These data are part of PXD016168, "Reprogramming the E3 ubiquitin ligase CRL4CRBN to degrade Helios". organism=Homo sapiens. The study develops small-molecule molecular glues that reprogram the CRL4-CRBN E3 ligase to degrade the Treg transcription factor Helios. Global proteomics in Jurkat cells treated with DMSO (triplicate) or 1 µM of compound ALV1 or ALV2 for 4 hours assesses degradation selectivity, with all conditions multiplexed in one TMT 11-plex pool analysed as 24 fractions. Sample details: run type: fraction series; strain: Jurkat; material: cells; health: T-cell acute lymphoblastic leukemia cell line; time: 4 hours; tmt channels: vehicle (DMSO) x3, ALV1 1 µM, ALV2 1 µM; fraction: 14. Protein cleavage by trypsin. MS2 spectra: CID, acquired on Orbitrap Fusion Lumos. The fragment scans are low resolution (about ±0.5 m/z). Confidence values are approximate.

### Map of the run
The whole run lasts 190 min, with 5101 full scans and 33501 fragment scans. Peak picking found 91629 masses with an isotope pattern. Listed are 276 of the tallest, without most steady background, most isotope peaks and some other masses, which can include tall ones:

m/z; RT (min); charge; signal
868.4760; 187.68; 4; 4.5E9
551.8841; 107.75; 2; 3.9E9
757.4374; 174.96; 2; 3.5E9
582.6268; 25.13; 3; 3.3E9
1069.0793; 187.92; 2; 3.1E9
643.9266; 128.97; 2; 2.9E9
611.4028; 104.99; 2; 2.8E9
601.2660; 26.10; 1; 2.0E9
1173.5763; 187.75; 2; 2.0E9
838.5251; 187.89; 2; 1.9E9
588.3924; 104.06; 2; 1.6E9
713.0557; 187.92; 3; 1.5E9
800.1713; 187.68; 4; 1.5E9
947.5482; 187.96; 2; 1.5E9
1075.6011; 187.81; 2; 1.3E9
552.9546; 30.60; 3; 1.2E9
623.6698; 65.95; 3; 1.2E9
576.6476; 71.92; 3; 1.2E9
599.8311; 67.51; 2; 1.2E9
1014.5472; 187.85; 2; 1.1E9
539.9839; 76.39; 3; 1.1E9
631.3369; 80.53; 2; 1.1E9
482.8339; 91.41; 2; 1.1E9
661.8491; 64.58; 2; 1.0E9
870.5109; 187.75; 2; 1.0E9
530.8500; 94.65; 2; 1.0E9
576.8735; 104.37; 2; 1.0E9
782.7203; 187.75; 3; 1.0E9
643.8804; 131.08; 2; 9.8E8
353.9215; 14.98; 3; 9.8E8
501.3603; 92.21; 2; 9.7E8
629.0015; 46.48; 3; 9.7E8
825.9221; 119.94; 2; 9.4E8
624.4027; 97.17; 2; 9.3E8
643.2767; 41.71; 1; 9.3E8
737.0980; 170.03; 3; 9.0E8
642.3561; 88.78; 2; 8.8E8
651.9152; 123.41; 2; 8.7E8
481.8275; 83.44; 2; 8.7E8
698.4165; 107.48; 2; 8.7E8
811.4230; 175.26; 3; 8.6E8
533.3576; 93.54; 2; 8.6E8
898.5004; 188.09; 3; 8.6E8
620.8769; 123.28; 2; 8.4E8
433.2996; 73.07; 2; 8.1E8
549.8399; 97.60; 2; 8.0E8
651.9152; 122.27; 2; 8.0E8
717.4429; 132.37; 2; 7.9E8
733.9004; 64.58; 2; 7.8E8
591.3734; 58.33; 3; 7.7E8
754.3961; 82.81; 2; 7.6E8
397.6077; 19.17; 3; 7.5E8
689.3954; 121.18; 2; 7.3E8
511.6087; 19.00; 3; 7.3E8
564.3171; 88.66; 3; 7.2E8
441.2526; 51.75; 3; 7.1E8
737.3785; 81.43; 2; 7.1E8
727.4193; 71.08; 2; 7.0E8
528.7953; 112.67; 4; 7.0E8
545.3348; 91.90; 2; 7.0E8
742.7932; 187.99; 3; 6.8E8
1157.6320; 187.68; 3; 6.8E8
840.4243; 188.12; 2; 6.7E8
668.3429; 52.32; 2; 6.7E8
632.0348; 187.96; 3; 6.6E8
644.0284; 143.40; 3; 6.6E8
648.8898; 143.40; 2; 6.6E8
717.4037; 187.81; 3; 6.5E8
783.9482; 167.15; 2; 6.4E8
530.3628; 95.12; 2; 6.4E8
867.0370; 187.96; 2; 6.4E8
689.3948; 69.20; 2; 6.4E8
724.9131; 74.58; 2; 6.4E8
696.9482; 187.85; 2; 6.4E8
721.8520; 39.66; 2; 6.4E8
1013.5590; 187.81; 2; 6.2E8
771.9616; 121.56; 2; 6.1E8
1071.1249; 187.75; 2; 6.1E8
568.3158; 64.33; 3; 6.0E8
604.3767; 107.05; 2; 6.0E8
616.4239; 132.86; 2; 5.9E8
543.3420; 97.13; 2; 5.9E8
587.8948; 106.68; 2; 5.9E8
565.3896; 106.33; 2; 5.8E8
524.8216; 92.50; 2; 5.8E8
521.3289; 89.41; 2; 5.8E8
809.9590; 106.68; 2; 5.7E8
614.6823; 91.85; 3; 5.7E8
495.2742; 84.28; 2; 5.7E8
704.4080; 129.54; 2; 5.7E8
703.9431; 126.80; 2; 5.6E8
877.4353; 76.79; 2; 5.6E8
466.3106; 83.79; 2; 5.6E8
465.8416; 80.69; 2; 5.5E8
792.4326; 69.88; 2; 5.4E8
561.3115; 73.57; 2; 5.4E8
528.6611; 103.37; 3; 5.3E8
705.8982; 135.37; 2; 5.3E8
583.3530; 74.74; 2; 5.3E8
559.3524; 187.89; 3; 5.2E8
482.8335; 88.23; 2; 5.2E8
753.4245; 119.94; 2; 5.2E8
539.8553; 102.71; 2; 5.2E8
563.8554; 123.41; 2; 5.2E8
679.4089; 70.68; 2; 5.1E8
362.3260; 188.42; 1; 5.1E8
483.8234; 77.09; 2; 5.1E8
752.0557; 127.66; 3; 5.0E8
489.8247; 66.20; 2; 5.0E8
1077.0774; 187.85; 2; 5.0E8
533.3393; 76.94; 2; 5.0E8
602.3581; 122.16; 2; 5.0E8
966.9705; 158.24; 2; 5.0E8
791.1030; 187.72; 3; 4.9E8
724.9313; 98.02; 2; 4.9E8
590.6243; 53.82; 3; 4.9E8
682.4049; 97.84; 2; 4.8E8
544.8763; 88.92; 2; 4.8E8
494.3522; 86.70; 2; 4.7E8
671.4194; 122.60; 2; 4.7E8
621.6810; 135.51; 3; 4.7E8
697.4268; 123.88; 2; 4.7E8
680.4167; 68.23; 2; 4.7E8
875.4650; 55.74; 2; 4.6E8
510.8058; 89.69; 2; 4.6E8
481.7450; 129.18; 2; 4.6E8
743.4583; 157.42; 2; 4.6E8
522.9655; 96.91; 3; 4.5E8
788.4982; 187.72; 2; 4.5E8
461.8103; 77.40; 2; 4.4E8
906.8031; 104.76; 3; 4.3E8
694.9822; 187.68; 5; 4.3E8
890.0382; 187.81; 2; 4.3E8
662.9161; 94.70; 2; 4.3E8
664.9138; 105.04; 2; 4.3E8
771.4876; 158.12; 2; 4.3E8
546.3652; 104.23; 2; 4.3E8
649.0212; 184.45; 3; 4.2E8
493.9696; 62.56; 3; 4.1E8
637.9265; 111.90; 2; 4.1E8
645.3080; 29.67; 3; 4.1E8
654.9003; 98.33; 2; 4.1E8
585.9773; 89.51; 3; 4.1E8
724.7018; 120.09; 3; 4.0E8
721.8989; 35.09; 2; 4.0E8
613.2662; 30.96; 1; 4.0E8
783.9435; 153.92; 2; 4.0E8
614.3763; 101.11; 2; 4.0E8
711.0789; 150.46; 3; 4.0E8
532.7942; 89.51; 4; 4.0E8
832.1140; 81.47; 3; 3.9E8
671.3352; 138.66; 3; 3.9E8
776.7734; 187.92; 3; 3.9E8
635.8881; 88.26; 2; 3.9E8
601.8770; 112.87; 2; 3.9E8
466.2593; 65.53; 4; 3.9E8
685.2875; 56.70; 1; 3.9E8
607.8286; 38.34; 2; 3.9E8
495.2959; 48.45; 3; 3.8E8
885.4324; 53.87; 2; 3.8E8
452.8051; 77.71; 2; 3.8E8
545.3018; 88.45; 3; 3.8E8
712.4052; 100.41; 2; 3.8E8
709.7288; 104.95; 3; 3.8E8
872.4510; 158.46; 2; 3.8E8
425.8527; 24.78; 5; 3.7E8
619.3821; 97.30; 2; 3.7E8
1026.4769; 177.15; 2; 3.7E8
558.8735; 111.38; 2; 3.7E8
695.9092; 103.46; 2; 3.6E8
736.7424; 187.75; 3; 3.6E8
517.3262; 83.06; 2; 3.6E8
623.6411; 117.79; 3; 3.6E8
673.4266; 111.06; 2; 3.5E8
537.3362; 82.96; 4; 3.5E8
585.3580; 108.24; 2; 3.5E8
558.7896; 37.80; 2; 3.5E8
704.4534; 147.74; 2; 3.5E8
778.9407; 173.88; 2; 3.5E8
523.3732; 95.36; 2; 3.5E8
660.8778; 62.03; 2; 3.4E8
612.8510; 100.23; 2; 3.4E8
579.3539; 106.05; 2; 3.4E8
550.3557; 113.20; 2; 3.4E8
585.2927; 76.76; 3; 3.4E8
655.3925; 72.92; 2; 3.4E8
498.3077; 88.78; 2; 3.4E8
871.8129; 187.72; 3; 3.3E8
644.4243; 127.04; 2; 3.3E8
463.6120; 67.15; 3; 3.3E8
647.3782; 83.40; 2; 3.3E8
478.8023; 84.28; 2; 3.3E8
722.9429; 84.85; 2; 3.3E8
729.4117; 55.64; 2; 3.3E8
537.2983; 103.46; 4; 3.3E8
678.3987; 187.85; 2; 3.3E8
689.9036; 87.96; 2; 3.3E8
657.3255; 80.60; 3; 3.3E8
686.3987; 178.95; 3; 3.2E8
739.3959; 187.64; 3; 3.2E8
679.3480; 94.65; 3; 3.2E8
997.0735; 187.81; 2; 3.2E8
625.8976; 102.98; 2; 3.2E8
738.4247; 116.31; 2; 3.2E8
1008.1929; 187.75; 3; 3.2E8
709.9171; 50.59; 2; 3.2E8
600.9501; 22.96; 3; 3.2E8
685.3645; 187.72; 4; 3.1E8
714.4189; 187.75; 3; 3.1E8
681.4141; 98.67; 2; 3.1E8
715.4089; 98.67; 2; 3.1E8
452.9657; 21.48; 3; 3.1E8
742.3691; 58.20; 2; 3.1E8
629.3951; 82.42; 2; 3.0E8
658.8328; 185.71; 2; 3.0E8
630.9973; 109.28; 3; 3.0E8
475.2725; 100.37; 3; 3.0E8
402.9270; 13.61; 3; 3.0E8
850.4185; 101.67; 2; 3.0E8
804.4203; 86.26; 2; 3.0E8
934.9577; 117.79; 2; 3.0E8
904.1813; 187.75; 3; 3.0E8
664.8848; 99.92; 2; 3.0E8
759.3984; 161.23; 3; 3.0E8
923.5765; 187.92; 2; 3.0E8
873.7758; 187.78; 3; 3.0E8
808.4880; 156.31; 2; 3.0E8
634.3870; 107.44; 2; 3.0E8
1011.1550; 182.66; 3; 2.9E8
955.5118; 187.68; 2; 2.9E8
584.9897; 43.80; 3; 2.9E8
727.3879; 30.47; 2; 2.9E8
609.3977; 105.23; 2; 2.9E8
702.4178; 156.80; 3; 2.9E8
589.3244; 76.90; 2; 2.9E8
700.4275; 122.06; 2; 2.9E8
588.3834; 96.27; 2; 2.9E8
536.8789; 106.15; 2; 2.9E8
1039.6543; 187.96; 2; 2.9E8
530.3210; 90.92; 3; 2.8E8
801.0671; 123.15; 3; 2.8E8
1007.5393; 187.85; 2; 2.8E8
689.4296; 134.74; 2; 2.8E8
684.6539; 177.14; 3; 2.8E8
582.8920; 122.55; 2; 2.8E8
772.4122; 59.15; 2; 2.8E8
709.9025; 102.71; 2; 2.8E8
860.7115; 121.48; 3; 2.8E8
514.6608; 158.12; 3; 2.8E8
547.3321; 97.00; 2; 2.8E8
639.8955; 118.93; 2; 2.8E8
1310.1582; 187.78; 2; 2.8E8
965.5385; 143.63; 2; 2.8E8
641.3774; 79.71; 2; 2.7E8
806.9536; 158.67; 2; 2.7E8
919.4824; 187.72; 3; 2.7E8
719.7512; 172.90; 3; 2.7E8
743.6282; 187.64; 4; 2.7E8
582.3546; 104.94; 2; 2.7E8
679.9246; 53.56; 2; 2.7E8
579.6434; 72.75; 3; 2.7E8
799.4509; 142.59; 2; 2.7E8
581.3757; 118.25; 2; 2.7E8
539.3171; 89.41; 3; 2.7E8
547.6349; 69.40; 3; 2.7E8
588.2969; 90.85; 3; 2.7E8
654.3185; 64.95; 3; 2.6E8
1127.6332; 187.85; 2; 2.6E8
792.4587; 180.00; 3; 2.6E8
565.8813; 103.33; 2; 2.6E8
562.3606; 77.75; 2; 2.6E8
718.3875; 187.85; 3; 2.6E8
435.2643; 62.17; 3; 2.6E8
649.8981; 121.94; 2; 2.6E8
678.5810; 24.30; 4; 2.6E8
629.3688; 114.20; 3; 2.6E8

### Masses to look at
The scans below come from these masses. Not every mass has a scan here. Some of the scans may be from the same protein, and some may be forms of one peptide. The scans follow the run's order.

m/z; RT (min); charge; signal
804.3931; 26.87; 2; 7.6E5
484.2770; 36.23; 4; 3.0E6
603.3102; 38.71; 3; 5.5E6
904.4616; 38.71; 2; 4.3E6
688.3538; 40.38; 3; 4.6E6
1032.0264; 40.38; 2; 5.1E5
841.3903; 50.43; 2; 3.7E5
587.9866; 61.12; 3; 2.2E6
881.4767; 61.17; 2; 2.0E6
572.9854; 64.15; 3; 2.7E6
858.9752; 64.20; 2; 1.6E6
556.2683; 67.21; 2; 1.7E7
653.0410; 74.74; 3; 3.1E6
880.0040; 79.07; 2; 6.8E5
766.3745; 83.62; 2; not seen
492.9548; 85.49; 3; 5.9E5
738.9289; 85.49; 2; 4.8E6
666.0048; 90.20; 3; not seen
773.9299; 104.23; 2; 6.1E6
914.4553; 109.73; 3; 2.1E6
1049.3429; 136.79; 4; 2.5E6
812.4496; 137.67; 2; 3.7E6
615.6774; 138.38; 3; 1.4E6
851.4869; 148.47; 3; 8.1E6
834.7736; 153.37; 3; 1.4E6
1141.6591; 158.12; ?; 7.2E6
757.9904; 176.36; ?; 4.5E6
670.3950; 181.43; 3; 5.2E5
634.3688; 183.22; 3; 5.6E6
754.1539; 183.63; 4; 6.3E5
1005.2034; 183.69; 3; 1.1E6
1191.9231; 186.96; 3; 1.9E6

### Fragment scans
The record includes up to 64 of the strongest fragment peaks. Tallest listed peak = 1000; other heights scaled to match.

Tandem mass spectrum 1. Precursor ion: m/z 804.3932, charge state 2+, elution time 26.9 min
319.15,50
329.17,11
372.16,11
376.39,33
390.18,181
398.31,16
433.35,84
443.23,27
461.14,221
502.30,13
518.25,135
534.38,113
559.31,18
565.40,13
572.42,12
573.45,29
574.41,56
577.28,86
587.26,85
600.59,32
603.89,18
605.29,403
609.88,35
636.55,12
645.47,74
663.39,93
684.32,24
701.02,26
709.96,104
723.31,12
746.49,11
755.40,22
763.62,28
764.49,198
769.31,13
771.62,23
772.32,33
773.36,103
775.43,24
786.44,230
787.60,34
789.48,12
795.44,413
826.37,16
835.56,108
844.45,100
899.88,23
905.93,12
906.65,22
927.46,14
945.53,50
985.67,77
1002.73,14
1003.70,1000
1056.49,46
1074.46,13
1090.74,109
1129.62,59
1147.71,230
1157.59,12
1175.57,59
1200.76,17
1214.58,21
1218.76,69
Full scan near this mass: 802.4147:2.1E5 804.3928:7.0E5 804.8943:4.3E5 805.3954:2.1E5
Putative peptide: (ac)-M(ox)EAAGSPAATETGK(tmt)
Est. probability: 99%
From: Partner of Y14 and mago (PYM1, Q9BRP8)
Annotated peaks:
1003.70 → y(8)
795.44 → parent-H2O²⁺
605.29 → b(6)
1147.71 → y(10)
461.14 → b(4)
764.49 → y(5)
390.18 → b(3)
518.25 → b(5)
534.38 → y(3)
1090.74 → y(9)
835.56 → y(6)
709.96 → y(13)²⁺
773.36 → b(8)
844.45 → b(9)
663.39 → y(4)
577.28 → a(6)
587.26 → b(6)-H2O
433.35 → y(2)
985.67 → y(8)-H2O
1218.76 → y(11)
1175.57 → b(12)
1129.62 → y(10)-H2O
574.41 → y(10)²⁺
945.53 → b(10)
319.15 → b(2)
1056.49 → b(11)-H2O
609.88 → y(11)²⁺
376.39 → y(1)
443.23 → b(4)-H2O
701.02 → y(13)-H2O²⁺
684.32 → b(7)-H2O
755.40 → b(8)-H2O
906.65 → y(7)
1214.58 → b(13)-H2O
927.46 → b(10)-H2O
1074.46 → b(11)

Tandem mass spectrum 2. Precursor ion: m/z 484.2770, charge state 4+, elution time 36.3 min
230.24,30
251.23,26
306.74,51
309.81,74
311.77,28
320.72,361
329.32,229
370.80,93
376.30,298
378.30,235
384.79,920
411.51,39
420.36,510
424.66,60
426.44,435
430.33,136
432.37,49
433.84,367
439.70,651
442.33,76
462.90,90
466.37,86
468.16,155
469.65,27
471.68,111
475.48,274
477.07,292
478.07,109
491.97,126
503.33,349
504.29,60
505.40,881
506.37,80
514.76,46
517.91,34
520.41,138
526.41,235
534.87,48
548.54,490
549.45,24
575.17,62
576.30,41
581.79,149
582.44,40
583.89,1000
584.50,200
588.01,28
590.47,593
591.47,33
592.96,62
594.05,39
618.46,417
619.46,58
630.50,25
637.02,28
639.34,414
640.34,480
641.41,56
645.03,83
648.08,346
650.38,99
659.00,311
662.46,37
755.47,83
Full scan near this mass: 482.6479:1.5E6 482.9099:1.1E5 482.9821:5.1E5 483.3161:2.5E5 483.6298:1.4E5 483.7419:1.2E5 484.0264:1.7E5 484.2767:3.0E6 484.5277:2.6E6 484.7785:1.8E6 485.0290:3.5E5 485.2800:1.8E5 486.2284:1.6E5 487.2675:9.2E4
Putative peptide: (tmt)-GSEHQAIVQHLEK(tmt)
Est. probability: 99%
From: Protein RRP5 homolog (PDCD11, Q14690)
Annotated peaks:
583.89 → y(8)²⁺
384.79 → b(5)²⁺
505.40 → y(2)
439.70 → b(10)³⁺
590.47 → b(9)²⁺
420.36 → b(6)²⁺
548.54 → y(7)²⁺
640.34 → b(4)
618.46 → y(3)
320.72 → b(4)²⁺
503.33 → b(3)
648.08 → y(9)²⁺
659.00 → b(10)²⁺
376.30 → y(1)
477.07 → b(7)²⁺
378.30 → y(4)²⁺
526.41 → b(8)²⁺
491.97 → y(6)²⁺
755.47 → y(4)
506.37 → y(2) isotope
442.33 → y(5)²⁺
504.29 → b(3) isotope
619.46 → y(3) isotope
641.41 → b(4) isotope

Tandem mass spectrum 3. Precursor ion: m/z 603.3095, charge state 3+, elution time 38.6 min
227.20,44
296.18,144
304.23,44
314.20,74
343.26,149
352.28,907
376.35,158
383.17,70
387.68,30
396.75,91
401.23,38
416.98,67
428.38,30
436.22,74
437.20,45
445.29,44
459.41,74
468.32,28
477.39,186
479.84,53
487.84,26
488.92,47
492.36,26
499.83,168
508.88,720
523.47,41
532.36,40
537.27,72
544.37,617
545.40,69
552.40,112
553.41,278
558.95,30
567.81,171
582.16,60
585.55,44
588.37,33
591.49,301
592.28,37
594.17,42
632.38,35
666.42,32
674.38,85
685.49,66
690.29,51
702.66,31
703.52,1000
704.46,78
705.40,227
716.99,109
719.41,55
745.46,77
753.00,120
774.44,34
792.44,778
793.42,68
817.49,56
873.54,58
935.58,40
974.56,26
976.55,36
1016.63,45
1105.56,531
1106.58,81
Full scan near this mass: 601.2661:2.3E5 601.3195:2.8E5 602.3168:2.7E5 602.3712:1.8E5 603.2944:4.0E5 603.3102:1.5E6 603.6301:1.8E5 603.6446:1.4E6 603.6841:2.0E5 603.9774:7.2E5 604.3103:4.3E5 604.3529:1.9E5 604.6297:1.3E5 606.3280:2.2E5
Putative peptide: (tmt)-DSC(cam)ISPSEPETK(tmt)
Est. probability: 99%
From: E3 ubiquitin-protein ligase DTX3L (DTX3L, Q8TDB6)
Annotated peaks:
703.52 → y(4)
352.28 → y(4)²⁺
792.44 → b(5)
508.88 → y(7)²⁺
544.37 → b(8)-H2O²⁺
1105.56 → b(8)
553.41 → b(8)²⁺
705.40 → b(4)
477.39 → y(2)
499.83 → y(7)-H2O²⁺
376.35 → y(1)
552.40 → y(8)²⁺
716.99 → b(11)²⁺
396.75 → b(5)²⁺
1106.58 → b(8) isotope
704.46 → y(4) isotope
459.41 → y(2)-H2O
793.42 → b(5) isotope
685.49 → y(4)-H2O
488.92 → b(7)²⁺
1016.63 → y(7)
445.29 → b(6)²⁺
976.55 → b(7)
774.44 → b(5)-H2O
588.37 → y(3)-H2O
666.42 → b(10)²⁺

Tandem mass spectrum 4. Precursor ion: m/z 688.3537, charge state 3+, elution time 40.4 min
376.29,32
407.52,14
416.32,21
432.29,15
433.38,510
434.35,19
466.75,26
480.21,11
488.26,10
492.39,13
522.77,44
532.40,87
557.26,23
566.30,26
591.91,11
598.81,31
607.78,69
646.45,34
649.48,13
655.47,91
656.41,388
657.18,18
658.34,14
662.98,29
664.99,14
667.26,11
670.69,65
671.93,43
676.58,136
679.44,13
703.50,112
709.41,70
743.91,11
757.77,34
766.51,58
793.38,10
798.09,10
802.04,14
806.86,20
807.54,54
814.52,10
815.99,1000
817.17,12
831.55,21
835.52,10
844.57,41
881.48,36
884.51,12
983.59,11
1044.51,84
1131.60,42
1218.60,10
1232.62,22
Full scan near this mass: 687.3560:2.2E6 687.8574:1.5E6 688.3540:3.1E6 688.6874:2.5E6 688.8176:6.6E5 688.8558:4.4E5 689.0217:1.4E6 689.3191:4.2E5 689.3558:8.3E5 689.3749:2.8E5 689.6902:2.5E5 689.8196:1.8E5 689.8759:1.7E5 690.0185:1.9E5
Putative peptide: (tmt)-SYTGQDYSTQGNVGK(tmt)
Est. probability: 99%
From: DNA primase large subunit (PRIM2, P49643)
Annotated peaks:
815.99 → b(13)²⁺
433.38 → y(2)
703.50 → y(5)
532.40 → y(3)
1044.51 → b(7)
709.41 → b(11)²⁺
522.77 → b(7)²⁺
1131.60 → b(8)
844.57 → b(14)²⁺
881.48 → b(6)
646.45 → y(4)
376.29 → y(1)
466.75 → y(7)²⁺
566.30 → b(8)²⁺
557.26 → b(8)-H2O²⁺
1232.62 → b(9)
831.55 → y(6)
806.86 → b(13)-H2O²⁺
434.35 → y(2) isotope

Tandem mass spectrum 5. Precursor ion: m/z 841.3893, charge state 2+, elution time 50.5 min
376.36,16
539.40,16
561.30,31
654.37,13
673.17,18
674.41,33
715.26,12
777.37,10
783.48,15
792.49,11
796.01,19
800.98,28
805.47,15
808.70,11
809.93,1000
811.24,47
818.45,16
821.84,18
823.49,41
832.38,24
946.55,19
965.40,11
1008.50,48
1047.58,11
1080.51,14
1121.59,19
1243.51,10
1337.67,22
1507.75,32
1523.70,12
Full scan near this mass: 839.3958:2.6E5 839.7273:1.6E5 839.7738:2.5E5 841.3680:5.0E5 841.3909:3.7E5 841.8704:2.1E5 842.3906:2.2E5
Putative peptide: (tmt)-DSELPTC(cam)SC(cam)LDR
Est. probability: 90%
From: Methylcytosine dioxygenase TET1 (TET1, Q8NFU7)
Annotated peaks:
1008.50 → y(8)
674.41 → b(4)
1507.75 → b(11)
561.30 → b(3)
832.38 → parent-H2O²⁺
1337.67 → y(11)

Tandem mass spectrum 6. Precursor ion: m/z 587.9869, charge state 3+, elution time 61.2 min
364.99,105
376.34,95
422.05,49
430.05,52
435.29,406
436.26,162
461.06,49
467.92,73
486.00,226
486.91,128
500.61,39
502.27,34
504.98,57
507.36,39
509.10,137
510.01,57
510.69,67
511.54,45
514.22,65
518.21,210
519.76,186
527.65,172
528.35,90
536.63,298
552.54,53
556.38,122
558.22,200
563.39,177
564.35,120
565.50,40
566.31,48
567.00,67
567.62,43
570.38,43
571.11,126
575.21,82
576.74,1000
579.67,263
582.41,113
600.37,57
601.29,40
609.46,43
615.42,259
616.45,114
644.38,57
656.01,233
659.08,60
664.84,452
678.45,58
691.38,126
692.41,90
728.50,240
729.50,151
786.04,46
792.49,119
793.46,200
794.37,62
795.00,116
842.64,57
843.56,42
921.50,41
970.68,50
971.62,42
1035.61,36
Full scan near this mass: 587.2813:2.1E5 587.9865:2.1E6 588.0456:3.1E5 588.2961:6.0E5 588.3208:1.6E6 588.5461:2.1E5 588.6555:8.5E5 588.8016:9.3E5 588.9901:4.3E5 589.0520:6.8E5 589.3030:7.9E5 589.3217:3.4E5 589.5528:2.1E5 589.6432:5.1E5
Putative peptide: (tmt)-ANSLLNQTQQPYR
Est. probability: 99%
From: Progesterone-induced-blocking factor 1 (PIBF1, Q8WXW3)
Annotated peaks:
664.84 → b(10)²⁺
435.29 → y(3)
536.63 → b(8)²⁺
615.42 → b(4)
728.50 → b(5)
486.00 → b(7)²⁺
518.21 → y(8)²⁺
563.39 → y(4)
436.26 → y(3) isotope
691.38 → y(5)
792.49 → y(6)
616.45 → b(4) isotope
842.64 → b(6)
600.37 → b(9)²⁺
970.68 → b(7)
502.27 → b(3)

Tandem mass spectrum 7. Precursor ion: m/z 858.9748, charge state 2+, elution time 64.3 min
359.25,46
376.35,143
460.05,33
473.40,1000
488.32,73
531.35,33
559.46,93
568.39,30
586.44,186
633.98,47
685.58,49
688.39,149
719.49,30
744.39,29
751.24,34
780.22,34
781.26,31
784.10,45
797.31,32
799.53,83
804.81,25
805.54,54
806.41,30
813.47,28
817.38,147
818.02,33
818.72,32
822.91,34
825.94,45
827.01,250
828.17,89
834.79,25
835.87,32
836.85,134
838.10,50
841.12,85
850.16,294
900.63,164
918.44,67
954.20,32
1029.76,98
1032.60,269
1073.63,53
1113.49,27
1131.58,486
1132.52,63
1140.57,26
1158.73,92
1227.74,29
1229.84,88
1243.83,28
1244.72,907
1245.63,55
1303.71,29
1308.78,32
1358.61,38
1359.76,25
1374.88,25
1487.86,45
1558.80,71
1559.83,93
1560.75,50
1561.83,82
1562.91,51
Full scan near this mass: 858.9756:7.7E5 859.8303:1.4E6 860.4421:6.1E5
Putative peptide: (tmt)-EEAEETNVLPK(tmt)
Est. probability: 99%
From: Protein RRP5 homolog (PDCD11, Q14690)
Annotated peaks:
473.40 → y(2)
1244.72 → b(9)
1131.58 → b(8)
850.16 → parent-H2O²⁺
1032.60 → b(7)
586.44 → y(3)
900.63 → y(6)
688.39 → b(4)
817.38 → b(5)
376.35 → y(1)
1029.76 → y(7)
559.46 → b(3)
1158.73 → y(8)
1229.84 → y(9)
799.53 → y(5)
488.32 → b(2)
918.44 → b(6)
1132.52 → b(8) isotope
1245.63 → b(9) isotope
685.58 → y(4)
359.25 → b(1)
531.35 → a(3)
568.39 → y(3)-H2O
1227.74 → b(9)-NH3

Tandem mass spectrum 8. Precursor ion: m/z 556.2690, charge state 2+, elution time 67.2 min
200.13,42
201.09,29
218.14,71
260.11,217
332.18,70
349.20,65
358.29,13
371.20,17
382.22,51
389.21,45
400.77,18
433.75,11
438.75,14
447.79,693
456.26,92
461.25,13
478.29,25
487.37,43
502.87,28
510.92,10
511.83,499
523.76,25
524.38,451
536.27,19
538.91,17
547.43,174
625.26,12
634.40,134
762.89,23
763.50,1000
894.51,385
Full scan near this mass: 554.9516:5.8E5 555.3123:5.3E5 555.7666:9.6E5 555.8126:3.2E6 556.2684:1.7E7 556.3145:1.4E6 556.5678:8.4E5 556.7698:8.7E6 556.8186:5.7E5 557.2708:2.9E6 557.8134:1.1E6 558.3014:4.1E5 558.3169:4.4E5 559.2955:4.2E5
Putative peptide: (tmt)-QEFEMQA
Est. probability: 99%
From: Cell division cycle-associated protein 7 (CDCA7, Q9BWT1)
Annotated peaks:
763.50 → b(4)
894.51 → b(5)
547.43 → parent-H2O²⁺
634.40 → b(3)
218.14 → y(2)
332.18 → y(3)-NH3
349.20 → y(3)
487.37 → b(2)
200.13 → y(2)-H2O
478.29 → y(4)
358.29 → b(1)

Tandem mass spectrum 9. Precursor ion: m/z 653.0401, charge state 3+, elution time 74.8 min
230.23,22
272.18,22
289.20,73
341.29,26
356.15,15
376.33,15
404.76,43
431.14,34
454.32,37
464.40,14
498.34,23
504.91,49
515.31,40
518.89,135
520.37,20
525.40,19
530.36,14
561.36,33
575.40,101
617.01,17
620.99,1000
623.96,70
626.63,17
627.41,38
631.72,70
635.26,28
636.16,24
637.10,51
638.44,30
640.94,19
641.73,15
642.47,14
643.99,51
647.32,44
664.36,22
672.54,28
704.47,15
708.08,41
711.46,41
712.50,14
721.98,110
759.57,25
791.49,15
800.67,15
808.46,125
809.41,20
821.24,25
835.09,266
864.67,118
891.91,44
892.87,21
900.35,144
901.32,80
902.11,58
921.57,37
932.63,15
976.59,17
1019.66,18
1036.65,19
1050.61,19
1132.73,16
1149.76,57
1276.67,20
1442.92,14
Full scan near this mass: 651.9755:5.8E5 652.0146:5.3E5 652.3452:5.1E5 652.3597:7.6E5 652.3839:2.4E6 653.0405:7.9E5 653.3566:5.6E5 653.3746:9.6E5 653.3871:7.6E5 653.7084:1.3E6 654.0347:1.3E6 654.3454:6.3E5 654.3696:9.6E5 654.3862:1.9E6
Putative peptide: (tmt)-PVVRPEEIPPVPENR
Est. probability: 99%
From: NK-tumor recognition protein (NKTR, P30414)
Annotated peaks:
835.09 → b(13)²⁺
518.89 → b(7)²⁺
808.46 → y(7)
721.98 → b(11)²⁺
575.40 → b(8)²⁺
289.20 → y(2)
623.96 → b(9)²⁺
1149.76 → b(8)
404.76 → y(7)²⁺
711.46 → y(6)
708.08 → y(12)-H2O²⁺
515.31 → y(4)
921.57 → y(8)
454.32 → b(6)²⁺
672.54 → b(10)²⁺
341.29 → b(4)²⁺
498.34 → y(4)-NH3
272.18 → y(2)-NH3
1276.67 → y(11)
809.41 → y(7) isotope
525.40 → b(3)
1036.65 → b(7)
1050.61 → y(9)
712.50 → y(6) isotope
1442.92 → b(11)

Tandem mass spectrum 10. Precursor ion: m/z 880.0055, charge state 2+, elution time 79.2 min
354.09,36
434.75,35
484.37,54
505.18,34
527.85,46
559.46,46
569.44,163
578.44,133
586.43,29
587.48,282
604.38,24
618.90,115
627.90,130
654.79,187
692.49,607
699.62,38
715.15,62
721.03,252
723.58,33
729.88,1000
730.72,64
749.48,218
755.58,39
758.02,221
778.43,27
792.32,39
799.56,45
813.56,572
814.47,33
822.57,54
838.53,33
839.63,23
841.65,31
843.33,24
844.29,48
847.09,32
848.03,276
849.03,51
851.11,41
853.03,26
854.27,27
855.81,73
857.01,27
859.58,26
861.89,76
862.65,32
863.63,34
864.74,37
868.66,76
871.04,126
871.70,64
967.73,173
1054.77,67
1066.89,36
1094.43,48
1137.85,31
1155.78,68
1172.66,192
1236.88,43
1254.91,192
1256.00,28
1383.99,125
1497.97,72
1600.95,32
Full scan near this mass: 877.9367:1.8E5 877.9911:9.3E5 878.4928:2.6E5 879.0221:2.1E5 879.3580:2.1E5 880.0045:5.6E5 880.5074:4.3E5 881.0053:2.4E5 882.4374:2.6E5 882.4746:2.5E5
Putative peptide: (tmt)-K(tmt)PALVSTVEGGQD
Est. probability: 99%
From: Protein RRP5 homolog (PDCD11, Q14690)
Annotated peaks:
692.49 → b(9)²⁺
813.56 → b(12)²⁺
587.48 → b(1)
721.03 → b(10)²⁺
749.48 → b(11)²⁺
1254.91 → b(8)
1172.66 → y(12)
967.73 → b(5)
569.44 → b(7)-H2O²⁺
578.44 → b(7)²⁺
627.90 → b(8)²⁺
871.04 → parent-H2O²⁺
1383.99 → b(9)
868.66 → b(4)
1497.97 → b(11)
1155.78 → b(7)
1054.77 → b(6)
559.46 → a(1)
1236.88 → b(8)-H2O
792.32 → y(8)
755.58 → b(3)
505.18 → y(5)
1137.85 → b(7)-H2O
586.43 → y(6)-H2O
1256.00 → b(8) isotope
604.38 → y(6)

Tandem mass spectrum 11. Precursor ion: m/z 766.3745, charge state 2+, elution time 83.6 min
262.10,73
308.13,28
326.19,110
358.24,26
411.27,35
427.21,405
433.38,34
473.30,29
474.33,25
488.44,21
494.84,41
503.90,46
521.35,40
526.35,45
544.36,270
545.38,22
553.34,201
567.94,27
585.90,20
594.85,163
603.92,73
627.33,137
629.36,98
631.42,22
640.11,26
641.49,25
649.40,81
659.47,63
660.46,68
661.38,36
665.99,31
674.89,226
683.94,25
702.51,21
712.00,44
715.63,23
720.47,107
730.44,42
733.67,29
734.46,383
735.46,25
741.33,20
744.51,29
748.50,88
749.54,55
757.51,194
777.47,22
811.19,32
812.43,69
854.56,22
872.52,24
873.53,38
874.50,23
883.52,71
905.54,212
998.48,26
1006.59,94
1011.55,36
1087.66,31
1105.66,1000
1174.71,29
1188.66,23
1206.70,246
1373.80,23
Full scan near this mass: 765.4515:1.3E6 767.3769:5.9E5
Putative peptide: (tmt)-QYQAGQTVTC(cam)F
Est. probability: 99%
From: Protein RRP5 homolog (PDCD11, Q14690)
Annotated peaks:
1105.66 → b(8)
427.21 → y(3)
1206.70 → b(9)
905.54 → b(6)
757.51 → parent-H2O²⁺
627.33 → y(5)
326.19 → y(2)
720.47 → b(4)
1006.59 → b(7)
649.40 → b(3)
883.52 → y(8)
812.43 → y(7)
526.35 → y(4)
521.35 → b(2)
1011.55 → y(9)
1087.66 → b(8)-H2O
1174.71 → y(10)
308.13 → y(2)-H2O
358.24 → b(1)
1188.66 → b(9)-H2O
631.42 → b(3)-H2O
777.47 → b(5)
702.51 → b(4)-H2O

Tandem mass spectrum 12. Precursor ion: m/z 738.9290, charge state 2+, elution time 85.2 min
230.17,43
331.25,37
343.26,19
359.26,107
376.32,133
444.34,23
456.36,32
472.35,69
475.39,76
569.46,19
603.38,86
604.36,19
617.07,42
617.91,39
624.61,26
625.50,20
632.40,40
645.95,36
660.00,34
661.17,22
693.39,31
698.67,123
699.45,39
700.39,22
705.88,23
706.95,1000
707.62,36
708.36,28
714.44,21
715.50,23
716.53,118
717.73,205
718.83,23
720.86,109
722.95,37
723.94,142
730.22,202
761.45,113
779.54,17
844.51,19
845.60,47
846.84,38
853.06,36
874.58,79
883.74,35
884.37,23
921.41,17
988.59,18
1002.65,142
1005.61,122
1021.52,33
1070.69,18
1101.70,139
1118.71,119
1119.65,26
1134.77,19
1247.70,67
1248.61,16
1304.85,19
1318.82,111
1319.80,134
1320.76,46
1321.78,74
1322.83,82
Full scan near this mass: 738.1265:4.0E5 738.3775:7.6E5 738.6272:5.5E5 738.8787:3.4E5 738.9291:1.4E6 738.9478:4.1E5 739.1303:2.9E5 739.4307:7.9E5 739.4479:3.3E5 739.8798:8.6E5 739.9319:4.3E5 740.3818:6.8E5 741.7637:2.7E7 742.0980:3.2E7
Putative peptide: (tmt)-EIC(cam)ELQVK(tmt)
Est. probability: 99%
From: Progesterone-induced-blocking factor 1 (PIBF1, Q8WXW3)
Annotated peaks:
730.22 → parent-H2O²⁺
1002.65 → b(6)
1101.70 → b(7) or y(7)-NH3
376.32 → y(1)
1005.61 → y(6)
1118.71 → y(7)
716.53 → y(4)
761.45 → b(4)
359.26 → b(1)
603.38 → y(3)
874.58 → b(5)
475.39 → y(2)
472.35 → b(2)
845.60 → y(5)
632.40 → b(3)
331.25 → a(1)
1119.65 → y(7) isotope
444.34 → a(2)
988.59 → y(6)-NH3

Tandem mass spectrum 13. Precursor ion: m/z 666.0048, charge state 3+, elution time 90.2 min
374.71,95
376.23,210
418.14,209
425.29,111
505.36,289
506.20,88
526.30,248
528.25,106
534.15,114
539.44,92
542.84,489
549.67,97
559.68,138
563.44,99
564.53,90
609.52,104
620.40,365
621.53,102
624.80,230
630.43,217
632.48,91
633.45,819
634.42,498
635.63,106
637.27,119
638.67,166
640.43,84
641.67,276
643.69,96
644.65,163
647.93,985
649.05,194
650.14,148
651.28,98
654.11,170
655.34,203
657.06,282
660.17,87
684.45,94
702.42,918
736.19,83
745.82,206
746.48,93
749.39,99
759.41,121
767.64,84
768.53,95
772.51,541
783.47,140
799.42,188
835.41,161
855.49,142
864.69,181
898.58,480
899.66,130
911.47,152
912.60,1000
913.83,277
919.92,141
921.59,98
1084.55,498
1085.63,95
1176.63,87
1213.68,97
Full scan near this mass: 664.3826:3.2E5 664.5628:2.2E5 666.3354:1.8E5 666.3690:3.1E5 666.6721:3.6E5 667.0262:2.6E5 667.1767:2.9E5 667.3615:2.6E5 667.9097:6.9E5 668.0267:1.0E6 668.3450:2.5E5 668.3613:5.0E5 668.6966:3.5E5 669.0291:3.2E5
Putative peptide: (tmt)-VEEDPIWDQETHLR
Est. probability: 99%
From: Zinc finger and SCAN domain-containing protein 31 (ZSCAN31, Q96LW9)
Annotated peaks:
912.60 → b(6)
647.93 → y(10)²⁺
702.42 → b(4)
1084.55 → y(8)
542.84 → y(8)²⁺
898.58 → y(7)
526.30 → y(4)
655.34 → y(5)
799.42 → b(5)
911.47 → b(13)²⁺
783.47 → y(6)
899.66 → y(7) isotope
425.29 → y(3)
1213.68 → b(8)
1085.63 → y(8) isotope
660.17 → parent-H2O³⁺

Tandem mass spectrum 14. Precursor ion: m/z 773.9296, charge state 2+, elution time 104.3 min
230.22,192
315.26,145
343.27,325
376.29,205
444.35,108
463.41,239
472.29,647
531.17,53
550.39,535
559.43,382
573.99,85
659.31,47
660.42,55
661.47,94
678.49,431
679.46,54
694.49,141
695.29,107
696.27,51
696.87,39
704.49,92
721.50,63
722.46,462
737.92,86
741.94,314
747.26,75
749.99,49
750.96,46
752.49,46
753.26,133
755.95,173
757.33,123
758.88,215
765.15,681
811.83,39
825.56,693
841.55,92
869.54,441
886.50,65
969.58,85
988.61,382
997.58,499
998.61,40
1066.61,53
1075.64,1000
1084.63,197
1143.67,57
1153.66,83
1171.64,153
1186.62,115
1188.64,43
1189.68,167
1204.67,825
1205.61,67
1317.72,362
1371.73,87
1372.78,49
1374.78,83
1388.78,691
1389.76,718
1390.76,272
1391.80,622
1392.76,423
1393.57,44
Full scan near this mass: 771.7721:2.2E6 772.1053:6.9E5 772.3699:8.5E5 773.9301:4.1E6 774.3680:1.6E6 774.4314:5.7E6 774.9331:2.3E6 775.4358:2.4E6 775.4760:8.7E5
Putative peptide: (tmt)-LESYFQSSK(tmt)
Est. probability: 99%
From: E3 ubiquitin-protein ligase DTX3L (DTX3L, Q8TDB6)
Annotated peaks:
1075.64 → y(7)
1204.67 → y(8)
825.56 → y(5)
765.15 → parent-H2O²⁺
472.29 → b(2)
550.39 → y(3)
997.58 → b(6)
722.46 → b(4)
869.54 → b(5)
678.49 → y(4)
559.43 → b(3)
988.61 → y(6)
343.27 → b(1)
463.41 → y(2)
376.29 → y(1)
1084.63 → b(7)
1171.64 → b(8)
315.26 → a(1)
694.49 → a(4)
1186.62 → y(8)-H2O
444.35 → a(2)
661.47 → y(4)-NH3
841.55 → a(5)
704.49 → b(4)-H2O
969.58 → a(6)
1153.66 → b(8)-H2O
1205.61 → y(8) isotope
1143.67 → a(8)
660.42 → y(4)-H2O
679.46 → y(4) isotope
1066.61 → b(7)-H2O
998.61 → b(6) isotope

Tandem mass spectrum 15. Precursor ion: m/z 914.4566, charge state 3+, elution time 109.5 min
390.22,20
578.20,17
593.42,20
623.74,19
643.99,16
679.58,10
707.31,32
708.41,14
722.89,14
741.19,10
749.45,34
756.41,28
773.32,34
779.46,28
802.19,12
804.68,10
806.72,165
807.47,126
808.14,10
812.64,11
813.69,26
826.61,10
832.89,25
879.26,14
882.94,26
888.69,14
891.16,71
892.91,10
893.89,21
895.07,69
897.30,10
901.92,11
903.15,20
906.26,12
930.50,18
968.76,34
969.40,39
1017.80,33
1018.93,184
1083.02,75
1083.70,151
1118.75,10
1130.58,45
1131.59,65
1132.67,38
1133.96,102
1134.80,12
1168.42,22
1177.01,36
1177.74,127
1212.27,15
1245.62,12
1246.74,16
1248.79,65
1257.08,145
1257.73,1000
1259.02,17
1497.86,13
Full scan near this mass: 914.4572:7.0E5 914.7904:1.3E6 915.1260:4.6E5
Putative peptide: (tmt)-DGGPQGFTQQPLRPNLVETSC(cam)PN
Est. probability: 99%
From: Dipeptidyl peptidase 8 (DPP8, Q6V1X1)
Annotated peaks:
806.72 → b(13)²⁺
1257.08 → b(21)²⁺
1133.96 → y(20)-NH3²⁺
1130.58 → y(10)
1177.01 → b(20)²⁺
968.76 → b(16)²⁺
707.31 → y(6)
708.41 → y(6) isotope

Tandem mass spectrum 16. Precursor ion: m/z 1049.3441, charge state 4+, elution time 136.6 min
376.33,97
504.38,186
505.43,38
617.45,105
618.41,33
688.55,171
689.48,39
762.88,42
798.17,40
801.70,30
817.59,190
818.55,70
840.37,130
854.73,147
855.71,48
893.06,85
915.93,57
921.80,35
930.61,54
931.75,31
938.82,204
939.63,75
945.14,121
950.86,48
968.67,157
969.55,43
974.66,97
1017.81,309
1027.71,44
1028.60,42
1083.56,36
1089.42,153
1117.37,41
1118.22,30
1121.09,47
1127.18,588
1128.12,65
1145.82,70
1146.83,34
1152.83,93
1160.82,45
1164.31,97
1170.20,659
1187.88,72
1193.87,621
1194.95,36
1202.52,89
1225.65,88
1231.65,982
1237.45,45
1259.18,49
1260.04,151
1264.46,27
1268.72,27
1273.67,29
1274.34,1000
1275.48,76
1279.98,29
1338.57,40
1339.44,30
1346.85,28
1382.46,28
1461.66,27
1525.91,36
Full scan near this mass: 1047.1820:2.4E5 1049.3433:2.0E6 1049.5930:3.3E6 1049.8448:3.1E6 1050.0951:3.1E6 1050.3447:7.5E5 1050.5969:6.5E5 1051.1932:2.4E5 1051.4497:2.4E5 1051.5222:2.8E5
Putative peptide: (tmt)-K(tmt)K(tmt)PTPIQLN(deam)PAPDGSAVNGTSSAETNLEALQK(tmt)
Est. probability: 35%
Runners-up: (tmt)-K(tmt)K(tmt)PTPIQ(deam)LNPAPDGSAVNGTSSAETNLEALQK(tmt), 30%; (tmt)-K(tmt)K(tmt)PTPIQLNPAPDGSAVN(deam)GTSSAETNLEALQK(tmt), 20%; (tmt)-K(tmt)K(tmt)PTPIQLNPAPDGSAVNGTSSAETN(deam)LEALQK(tmt), 5%
From: Dual specificity mitogen-activated protein kinase kinase 1 (MAP2K1, Q02750)
Annotated peaks for the leading candidate:
817.59 → y(5)
504.38 → y(2)
688.55 → y(4)
1089.42 → b(26)³⁺
617.45 → y(3)
974.66 → b(23)³⁺
376.33 → y(1)
1152.83 → b(16)²⁺
1202.52 → b(17)²⁺
818.55 → y(5) isotope
1145.82 → y(8)
930.61 → y(6)
1027.71 → y(7)-NH3
1117.37 → b(15)²⁺
1338.57 → b(20)²⁺
689.48 → y(4) isotope
505.43 → y(2) isotope
1146.83 → y(8) isotope
618.41 → y(3) isotope
931.75 → y(6) isotope

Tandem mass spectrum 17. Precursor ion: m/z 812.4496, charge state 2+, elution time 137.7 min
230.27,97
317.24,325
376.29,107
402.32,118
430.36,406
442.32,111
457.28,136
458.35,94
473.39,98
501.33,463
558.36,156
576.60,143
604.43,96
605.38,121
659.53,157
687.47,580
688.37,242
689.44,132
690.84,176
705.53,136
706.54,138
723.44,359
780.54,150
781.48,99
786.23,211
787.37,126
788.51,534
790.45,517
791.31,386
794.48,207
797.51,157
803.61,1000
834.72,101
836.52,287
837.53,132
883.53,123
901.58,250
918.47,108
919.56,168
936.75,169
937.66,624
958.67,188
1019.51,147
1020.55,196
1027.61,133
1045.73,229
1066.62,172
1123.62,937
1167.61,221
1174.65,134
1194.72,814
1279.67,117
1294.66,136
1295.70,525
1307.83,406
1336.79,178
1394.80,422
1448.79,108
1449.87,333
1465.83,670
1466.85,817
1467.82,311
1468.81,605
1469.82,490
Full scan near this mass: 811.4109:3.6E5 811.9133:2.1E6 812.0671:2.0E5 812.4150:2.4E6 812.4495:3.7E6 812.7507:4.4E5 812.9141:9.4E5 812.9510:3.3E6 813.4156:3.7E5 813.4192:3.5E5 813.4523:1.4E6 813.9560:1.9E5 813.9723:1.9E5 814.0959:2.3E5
Putative peptide: (tmt)-SLAGETLGSFSGLR
Est. probability: 99%
From: Nuclear pore complex protein Nup214 (NUP214, P35658)
Annotated peaks:
803.61 → parent-H2O²⁺
1123.62 → y(11)
1194.72 → y(12)
937.66 → y(9)
687.47 → b(5)
788.51 → b(6)
501.33 → b(3)
430.36 → b(2)
1307.83 → y(13)
723.44 → y(7)
1449.87 → b(13)
317.24 → b(1)
836.52 → y(8)
901.58 → b(7)
688.37 → b(5) isotope
1045.73 → b(9)
958.67 → b(8)
1336.79 → b(12)
1066.62 → y(10)
919.56 → y(9)-H2O
659.53 → a(5)
558.36 → b(4)
705.53 → y(7)-H2O
1174.65 → b(10)-H2O
1027.61 → b(9)-H2O
837.53 → y(8) isotope
883.53 → b(7)-H2O
402.32 → a(2)
1279.67 → b(11)
473.39 → a(3)

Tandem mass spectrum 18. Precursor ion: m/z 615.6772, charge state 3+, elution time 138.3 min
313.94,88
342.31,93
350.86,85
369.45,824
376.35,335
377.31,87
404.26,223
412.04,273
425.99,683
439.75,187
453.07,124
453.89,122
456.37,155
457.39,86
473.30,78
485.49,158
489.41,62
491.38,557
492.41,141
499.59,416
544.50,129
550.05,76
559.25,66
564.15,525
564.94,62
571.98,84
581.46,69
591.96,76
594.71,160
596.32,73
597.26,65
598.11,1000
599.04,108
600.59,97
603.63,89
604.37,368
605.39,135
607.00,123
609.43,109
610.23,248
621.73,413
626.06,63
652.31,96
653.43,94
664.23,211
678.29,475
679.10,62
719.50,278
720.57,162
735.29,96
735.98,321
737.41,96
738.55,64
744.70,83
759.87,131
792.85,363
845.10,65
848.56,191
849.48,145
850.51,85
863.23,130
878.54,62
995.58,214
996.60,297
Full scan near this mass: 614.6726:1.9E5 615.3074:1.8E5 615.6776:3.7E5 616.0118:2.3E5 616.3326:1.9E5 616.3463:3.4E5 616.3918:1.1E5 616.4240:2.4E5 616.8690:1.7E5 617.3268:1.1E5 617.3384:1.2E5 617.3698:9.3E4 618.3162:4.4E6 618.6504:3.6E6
Putative peptide: (tmt)-EIHQIFEDLDK(tmt)
Est. probability: 99%
From: Ribosomal protein S6 kinase delta-1 (RPS6KC1, Q96S38)
Annotated peaks:
369.45 → b(4)²⁺
425.99 → b(5)²⁺
491.38 → y(2)
564.15 → b(7)²⁺
678.29 → b(9)²⁺
499.59 → b(6)²⁺
621.73 → b(8)²⁺
604.37 → y(3)
376.35 → y(1)
719.50 → y(4)
995.58 → y(6)
848.56 → y(5)
720.57 → y(4) isotope
492.41 → y(2) isotope
605.39 → y(3) isotope
609.43 → b(3)
737.41 → b(4)
377.31 → y(1) isotope
473.30 → y(2)-H2O
581.46 → a(3)
489.41 → y(6)-H2O²⁺

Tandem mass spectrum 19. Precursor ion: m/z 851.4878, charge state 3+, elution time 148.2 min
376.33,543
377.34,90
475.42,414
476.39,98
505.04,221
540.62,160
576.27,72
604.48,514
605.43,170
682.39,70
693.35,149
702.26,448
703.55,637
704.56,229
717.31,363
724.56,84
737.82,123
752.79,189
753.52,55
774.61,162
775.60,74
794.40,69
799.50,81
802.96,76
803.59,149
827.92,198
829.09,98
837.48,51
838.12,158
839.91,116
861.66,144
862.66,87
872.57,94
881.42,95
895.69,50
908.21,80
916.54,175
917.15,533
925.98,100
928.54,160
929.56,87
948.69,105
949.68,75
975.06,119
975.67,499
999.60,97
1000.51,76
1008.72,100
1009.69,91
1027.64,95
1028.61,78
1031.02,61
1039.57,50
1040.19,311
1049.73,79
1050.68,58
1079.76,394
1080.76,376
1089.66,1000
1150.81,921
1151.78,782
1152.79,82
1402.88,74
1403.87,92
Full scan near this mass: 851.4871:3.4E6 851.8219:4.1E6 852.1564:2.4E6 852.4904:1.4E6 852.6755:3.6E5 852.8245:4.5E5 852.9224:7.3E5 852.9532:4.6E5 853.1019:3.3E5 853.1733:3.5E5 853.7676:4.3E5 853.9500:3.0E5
Putative peptide: (tmt)-PLQGVGNLAAPNAATSSAVEVK(tmt)
Est. probability: 99%
From: NK-tumor recognition protein (NKTR, P30414)
Annotated peaks:
1150.81 → b(10)
1151.78 → b(10) isotope
703.55 → y(4)
376.33 → y(1)
604.48 → y(3)
702.26 → y(12)²⁺
475.42 → y(2)
1079.76 → b(9)
717.31 → b(13)²⁺
704.56 → y(4) isotope
505.04 → b(8)²⁺
752.79 → b(14)²⁺
916.54 → b(18)-H2O²⁺
605.43 → y(3) isotope
774.61 → y(5)
861.66 → y(6)
737.82 → y(13)²⁺
975.06 → b(19)²⁺
948.69 → y(7)
1008.72 → b(8)
925.98 → b(18)²⁺
476.39 → y(2) isotope
377.34 → y(1) isotope
862.66 → y(6) isotope
724.56 → b(5)
1049.73 → y(8)
802.96 → b(15)²⁺
949.68 → y(7) isotope
1402.88 → y(12)
775.60 → y(5) isotope
1050.68 → y(8) isotope
753.52 → a(6)
837.48 → b(16)-H2O²⁺
895.69 → b(7)
1039.57 → b(20)²⁺

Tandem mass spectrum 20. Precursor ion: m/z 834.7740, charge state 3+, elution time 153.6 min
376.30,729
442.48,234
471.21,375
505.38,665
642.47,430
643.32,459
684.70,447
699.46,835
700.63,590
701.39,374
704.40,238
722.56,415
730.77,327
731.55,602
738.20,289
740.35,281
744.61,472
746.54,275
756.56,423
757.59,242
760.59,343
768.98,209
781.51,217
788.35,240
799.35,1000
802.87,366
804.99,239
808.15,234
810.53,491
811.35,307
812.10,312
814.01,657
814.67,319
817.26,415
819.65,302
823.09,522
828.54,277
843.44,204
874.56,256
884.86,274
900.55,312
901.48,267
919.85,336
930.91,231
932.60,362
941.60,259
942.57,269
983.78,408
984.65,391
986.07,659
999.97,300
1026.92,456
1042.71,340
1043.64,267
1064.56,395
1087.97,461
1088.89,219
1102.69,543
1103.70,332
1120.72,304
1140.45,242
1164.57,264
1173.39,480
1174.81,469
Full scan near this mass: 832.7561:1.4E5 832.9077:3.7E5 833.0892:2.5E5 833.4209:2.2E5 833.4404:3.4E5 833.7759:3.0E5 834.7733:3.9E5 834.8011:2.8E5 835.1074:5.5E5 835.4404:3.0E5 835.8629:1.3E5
Putative peptide: (tmt)-VWQLGSS(fo)SPNFTLEGHEK(tmt)
Est. probability: 45%
Runners-up: (tmt)-VWQLGS(fo)SSPNFTLEGHEK(tmt), 25%; (tmt)-VWQLGSSS(fo)PNFTLEGHEK(tmt), 15%
From: Coatomer subunit beta' (COPB2, P35606)
Annotated peaks for the leading candidate:
699.46 → y(4)
376.30 → y(1)
505.38 → y(2)
1102.69 → b(8)
744.61 → y(11)²⁺
1087.97 → y(17)²⁺
642.47 → y(3)
756.56 → b(4)
1042.71 → y(7)
1103.70 → b(8) isotope
900.55 → b(6)
999.97 → b(16)²⁺
828.54 → y(5)
1043.64 → y(7) isotope
941.60 → y(6)
757.59 → b(4) isotope
930.91 → b(15)²⁺ or y(15)²⁺
781.51 → b(12)²⁺

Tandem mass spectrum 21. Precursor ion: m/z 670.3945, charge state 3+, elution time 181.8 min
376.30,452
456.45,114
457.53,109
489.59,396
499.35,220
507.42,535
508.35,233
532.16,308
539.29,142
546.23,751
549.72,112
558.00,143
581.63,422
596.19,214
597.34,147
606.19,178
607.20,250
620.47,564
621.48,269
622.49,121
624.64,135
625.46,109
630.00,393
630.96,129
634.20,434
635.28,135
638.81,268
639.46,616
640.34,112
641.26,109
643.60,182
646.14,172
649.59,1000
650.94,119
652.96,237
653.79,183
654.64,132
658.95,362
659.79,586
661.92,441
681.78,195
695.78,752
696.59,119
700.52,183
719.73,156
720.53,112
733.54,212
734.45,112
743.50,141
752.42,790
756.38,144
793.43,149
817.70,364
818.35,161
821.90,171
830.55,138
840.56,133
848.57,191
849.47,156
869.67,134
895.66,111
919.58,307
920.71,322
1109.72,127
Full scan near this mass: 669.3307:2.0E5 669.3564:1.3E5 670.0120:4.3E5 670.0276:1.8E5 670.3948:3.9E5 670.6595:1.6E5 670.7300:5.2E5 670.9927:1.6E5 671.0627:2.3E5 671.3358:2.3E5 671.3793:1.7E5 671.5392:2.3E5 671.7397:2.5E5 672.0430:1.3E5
Putative peptide: (tmt)-GLVPPM(ox)HLADILMK(tmt)
Est. probability: 99%
From: Protein RRP5 homolog (PDCD11, Q14690)
Annotated peaks:
752.42 → b(12)²⁺
695.78 → b(11)²⁺
546.23 → b(8)²⁺
620.47 → y(3)
507.42 → y(2)
376.30 → y(1)
581.63 → b(9)²⁺
489.59 → b(7)²⁺
630.00 → b(10)-H2O²⁺
817.70 → b(13)²⁺
658.95 → y(9)²⁺
919.58 → y(6)
621.48 → y(3) isotope
638.81 → b(10)²⁺
508.35 → y(2) isotope
499.35 → b(3)
733.54 → y(4)
848.57 → y(5)
830.55 → y(5)-H2O
840.56 → b(6)
734.45 → y(4) isotope

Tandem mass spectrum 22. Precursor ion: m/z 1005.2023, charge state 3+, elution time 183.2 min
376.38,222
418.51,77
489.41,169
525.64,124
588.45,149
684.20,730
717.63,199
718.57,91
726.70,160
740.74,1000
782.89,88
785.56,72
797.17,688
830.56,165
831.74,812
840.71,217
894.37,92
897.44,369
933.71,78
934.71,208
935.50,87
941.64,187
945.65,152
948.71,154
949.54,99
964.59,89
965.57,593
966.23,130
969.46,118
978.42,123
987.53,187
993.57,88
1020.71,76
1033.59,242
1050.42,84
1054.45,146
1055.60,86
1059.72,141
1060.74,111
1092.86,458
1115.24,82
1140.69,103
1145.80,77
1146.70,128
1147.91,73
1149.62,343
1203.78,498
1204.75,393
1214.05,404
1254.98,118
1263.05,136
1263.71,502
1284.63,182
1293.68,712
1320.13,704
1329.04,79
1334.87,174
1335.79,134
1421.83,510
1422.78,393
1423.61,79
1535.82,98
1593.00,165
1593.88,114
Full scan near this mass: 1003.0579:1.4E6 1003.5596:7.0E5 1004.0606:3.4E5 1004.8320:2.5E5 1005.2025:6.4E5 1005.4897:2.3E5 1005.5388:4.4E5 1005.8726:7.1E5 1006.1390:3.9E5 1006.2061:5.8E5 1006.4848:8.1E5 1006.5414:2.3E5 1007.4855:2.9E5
Putative peptide: (tmt)-AAIVHNVDSDDLISMGSNDIEVLK(tmt)
Est. probability: 99%
From: E3 ubiquitin-protein ligase RNF13 (RNF13, O43567)
Annotated peaks:
740.74 → b(12)²⁺
831.74 → b(14)-H2O²⁺
684.20 → b(11)²⁺
1320.13 → b(23)²⁺
797.17 → b(13)²⁺
1421.83 → y(11)
1203.78 → y(9)
1092.86 → b(19)²⁺
1214.05 → b(21)²⁺
1204.75 → y(9) isotope
1422.78 → y(11) isotope
376.38 → y(1)
840.71 → b(14)²⁺
934.71 → b(7) or b(16)²⁺
717.63 → y(4)
1334.87 → y(10)
489.41 → y(2)
830.56 → y(5)
1593.00 → b(13)
945.65 → y(6)
588.45 → y(3)
1059.72 → y(7)
1263.05 → b(22)²⁺
1335.79 → y(10) isotope
1146.70 → y(8)
525.64 → b(8)²⁺
978.42 → b(17)²⁺
1593.88 → b(13) isotope
1060.74 → y(7) isotope
718.57 → y(4) isotope
418.51 → b(6)²⁺

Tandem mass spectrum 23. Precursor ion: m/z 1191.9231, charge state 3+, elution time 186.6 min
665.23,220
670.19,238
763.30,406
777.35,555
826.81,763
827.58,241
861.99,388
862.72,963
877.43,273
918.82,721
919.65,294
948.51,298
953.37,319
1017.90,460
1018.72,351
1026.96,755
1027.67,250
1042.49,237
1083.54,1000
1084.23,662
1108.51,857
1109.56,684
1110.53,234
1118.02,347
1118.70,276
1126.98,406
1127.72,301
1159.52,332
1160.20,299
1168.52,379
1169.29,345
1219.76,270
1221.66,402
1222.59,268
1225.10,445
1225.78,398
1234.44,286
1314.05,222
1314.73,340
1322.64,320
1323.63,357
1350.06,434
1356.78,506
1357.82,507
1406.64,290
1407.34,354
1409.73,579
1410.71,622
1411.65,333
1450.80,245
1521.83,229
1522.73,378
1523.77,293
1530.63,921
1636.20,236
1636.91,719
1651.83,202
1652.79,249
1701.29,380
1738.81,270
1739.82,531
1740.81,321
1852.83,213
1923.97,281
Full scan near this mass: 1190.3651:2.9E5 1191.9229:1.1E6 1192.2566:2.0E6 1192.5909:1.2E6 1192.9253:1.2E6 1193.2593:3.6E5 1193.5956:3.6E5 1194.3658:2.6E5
Putative peptide: (tmt)-LYQNSPLSSHPVVALSELSTLC(cam)ANSC(cam)PDER
Est. probability: 99%
From: Charged multivesicular body protein 7 (CHMP7, Q8WUX9)
Annotated peaks:
1083.54 → b(18)²⁺
1108.51 → y(9)
826.81 → b(13)²⁺ or y(14)²⁺
1026.96 → b(17)²⁺
918.82 → b(15)²⁺
1410.71 → y(12) isotope
1409.73 → y(12)
1357.82 → b(10) isotope
1356.78 → b(10)
763.30 → y(6)
1126.98 → b(19)²⁺
1221.66 → y(10) or y(22)²⁺
861.99 → b(14)²⁺
1522.73 → y(13)
1322.64 → y(11)
948.51 → y(8)
1523.77 → y(13) isotope
1406.64 → b(24)²⁺
877.43 → y(7)
1219.76 → b(9)
1738.81 → y(15)
1027.67 → b(7)-H2O
1652.79 → y(14) isotope
1636.20 → b(28)²⁺
1314.05 → b(22)²⁺
1651.83 → y(14)

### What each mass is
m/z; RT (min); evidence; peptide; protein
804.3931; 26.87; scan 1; (ac)-M(ox)EAAGSPAATETGK(tmt); PYM1
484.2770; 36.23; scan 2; (tmt)-GSEHQAIVQHLEK(tmt); PDCD11
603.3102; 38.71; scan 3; (tmt)-DSC(cam)ISPSEPETK(tmt); DTX3L
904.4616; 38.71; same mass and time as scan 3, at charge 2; (tmt)-DSC(cam)ISPSEPETK(tmt); DTX3L
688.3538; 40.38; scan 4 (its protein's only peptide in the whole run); (tmt)-SYTGQDYSTQGNVGK(tmt); PRIM2 (rests on one peptide)
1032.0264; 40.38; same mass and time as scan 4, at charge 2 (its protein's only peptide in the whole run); (tmt)-SYTGQDYSTQGNVGK(tmt); PRIM2 (rests on one peptide)
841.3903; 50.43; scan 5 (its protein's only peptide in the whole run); (tmt)-DSELPTC(cam)SC(cam)LDR; TET1 (rests on one peptide)
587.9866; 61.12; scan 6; (tmt)-ANSLLNQTQQPYR; PIBF1
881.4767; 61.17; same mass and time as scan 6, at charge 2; (tmt)-ANSLLNQTQQPYR; PIBF1
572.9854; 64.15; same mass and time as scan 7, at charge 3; (tmt)-EEAEETNVLPK(tmt); PDCD11
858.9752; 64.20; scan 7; (tmt)-EEAEETNVLPK(tmt); PDCD11
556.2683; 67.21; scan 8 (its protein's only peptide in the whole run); (tmt)-QEFEMQA; CDCA7 (rests on one peptide)
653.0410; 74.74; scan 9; (tmt)-PVVRPEEIPPVPENR; NKTR
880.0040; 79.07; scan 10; (tmt)-K(tmt)PALVSTVEGGQD; PDCD11
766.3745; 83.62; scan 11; (tmt)-QYQAGQTVTC(cam)F; PDCD11
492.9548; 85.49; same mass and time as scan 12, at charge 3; (tmt)-EIC(cam)ELQVK(tmt); PIBF1
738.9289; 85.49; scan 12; (tmt)-EIC(cam)ELQVK(tmt); PIBF1
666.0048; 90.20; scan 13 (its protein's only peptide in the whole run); (tmt)-VEEDPIWDQETHLR; ZSCAN31 (rests on one peptide)
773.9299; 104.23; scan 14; (tmt)-LESYFQSSK(tmt); DTX3L
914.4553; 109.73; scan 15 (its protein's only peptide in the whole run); (tmt)-DGGPQGFTQQPLRPNLVETSC(cam)PN; DPP8 (rests on one peptide)
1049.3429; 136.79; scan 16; (tmt)-K(tmt)K(tmt)PTPIQLN(deam)PAPDGSAVNGTSSAETNLEALQK(tmt) (site uncertain); MAP2K1
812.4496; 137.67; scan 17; (tmt)-SLAGETLGSFSGLR; NUP214
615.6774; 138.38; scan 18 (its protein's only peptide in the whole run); (tmt)-EIHQIFEDLDK(tmt); RPS6KC1 (rests on one peptide)
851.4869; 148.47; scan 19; (tmt)-PLQGVGNLAAPNAATSSAVEVK(tmt); NKTR
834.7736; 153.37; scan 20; (tmt)-VWQLGSS(fo)SPNFTLEGHEK(tmt) (site uncertain); COPB2
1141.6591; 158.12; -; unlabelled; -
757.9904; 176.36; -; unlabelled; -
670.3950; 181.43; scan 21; (tmt)-GLVPPM(ox)HLADILMK(tmt); PDCD11
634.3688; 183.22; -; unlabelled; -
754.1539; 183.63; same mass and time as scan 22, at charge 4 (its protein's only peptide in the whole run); (tmt)-AAIVHNVDSDDLISMGSNDIEVLK(tmt); RNF13 (rests on one peptide)
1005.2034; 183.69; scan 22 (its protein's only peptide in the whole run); (tmt)-AAIVHNVDSDDLISMGSNDIEVLK(tmt); RNF13 (rests on one peptide)
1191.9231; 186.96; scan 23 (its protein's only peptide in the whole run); (tmt)-LYQNSPLSSHPVVALSELSTLC(cam)ANSC(cam)PDER; CHMP7 (rests on one peptide)

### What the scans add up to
- Scans 2, 7, 10, 11 and 21: 5 peptides of Protein RRP5 homolog (PDCD11, Q14690). These scans cover residues 478-491, 707-719, 925-937, 1145-1155 and 1509-1519 of its 1871 residues.
- Scans 3 and 14: 2 peptides of E3 ubiquitin-protein ligase DTX3L (DTX3L, Q8TDB6). These scans cover residues 26-34 and 217-228 of its 740 residues.
- Scans 6 and 12: 2 peptides of Progesterone-induced-blocking factor 1 (PIBF1, Q8WXW3). These scans cover residues 197-204 and 615-627 of its 757 residues.
- Scans 9 and 19: 2 peptides of NK-tumor recognition protein (NKTR, P30414). These scans cover residues 280-294 and 1228-1249 of its 1462 residues.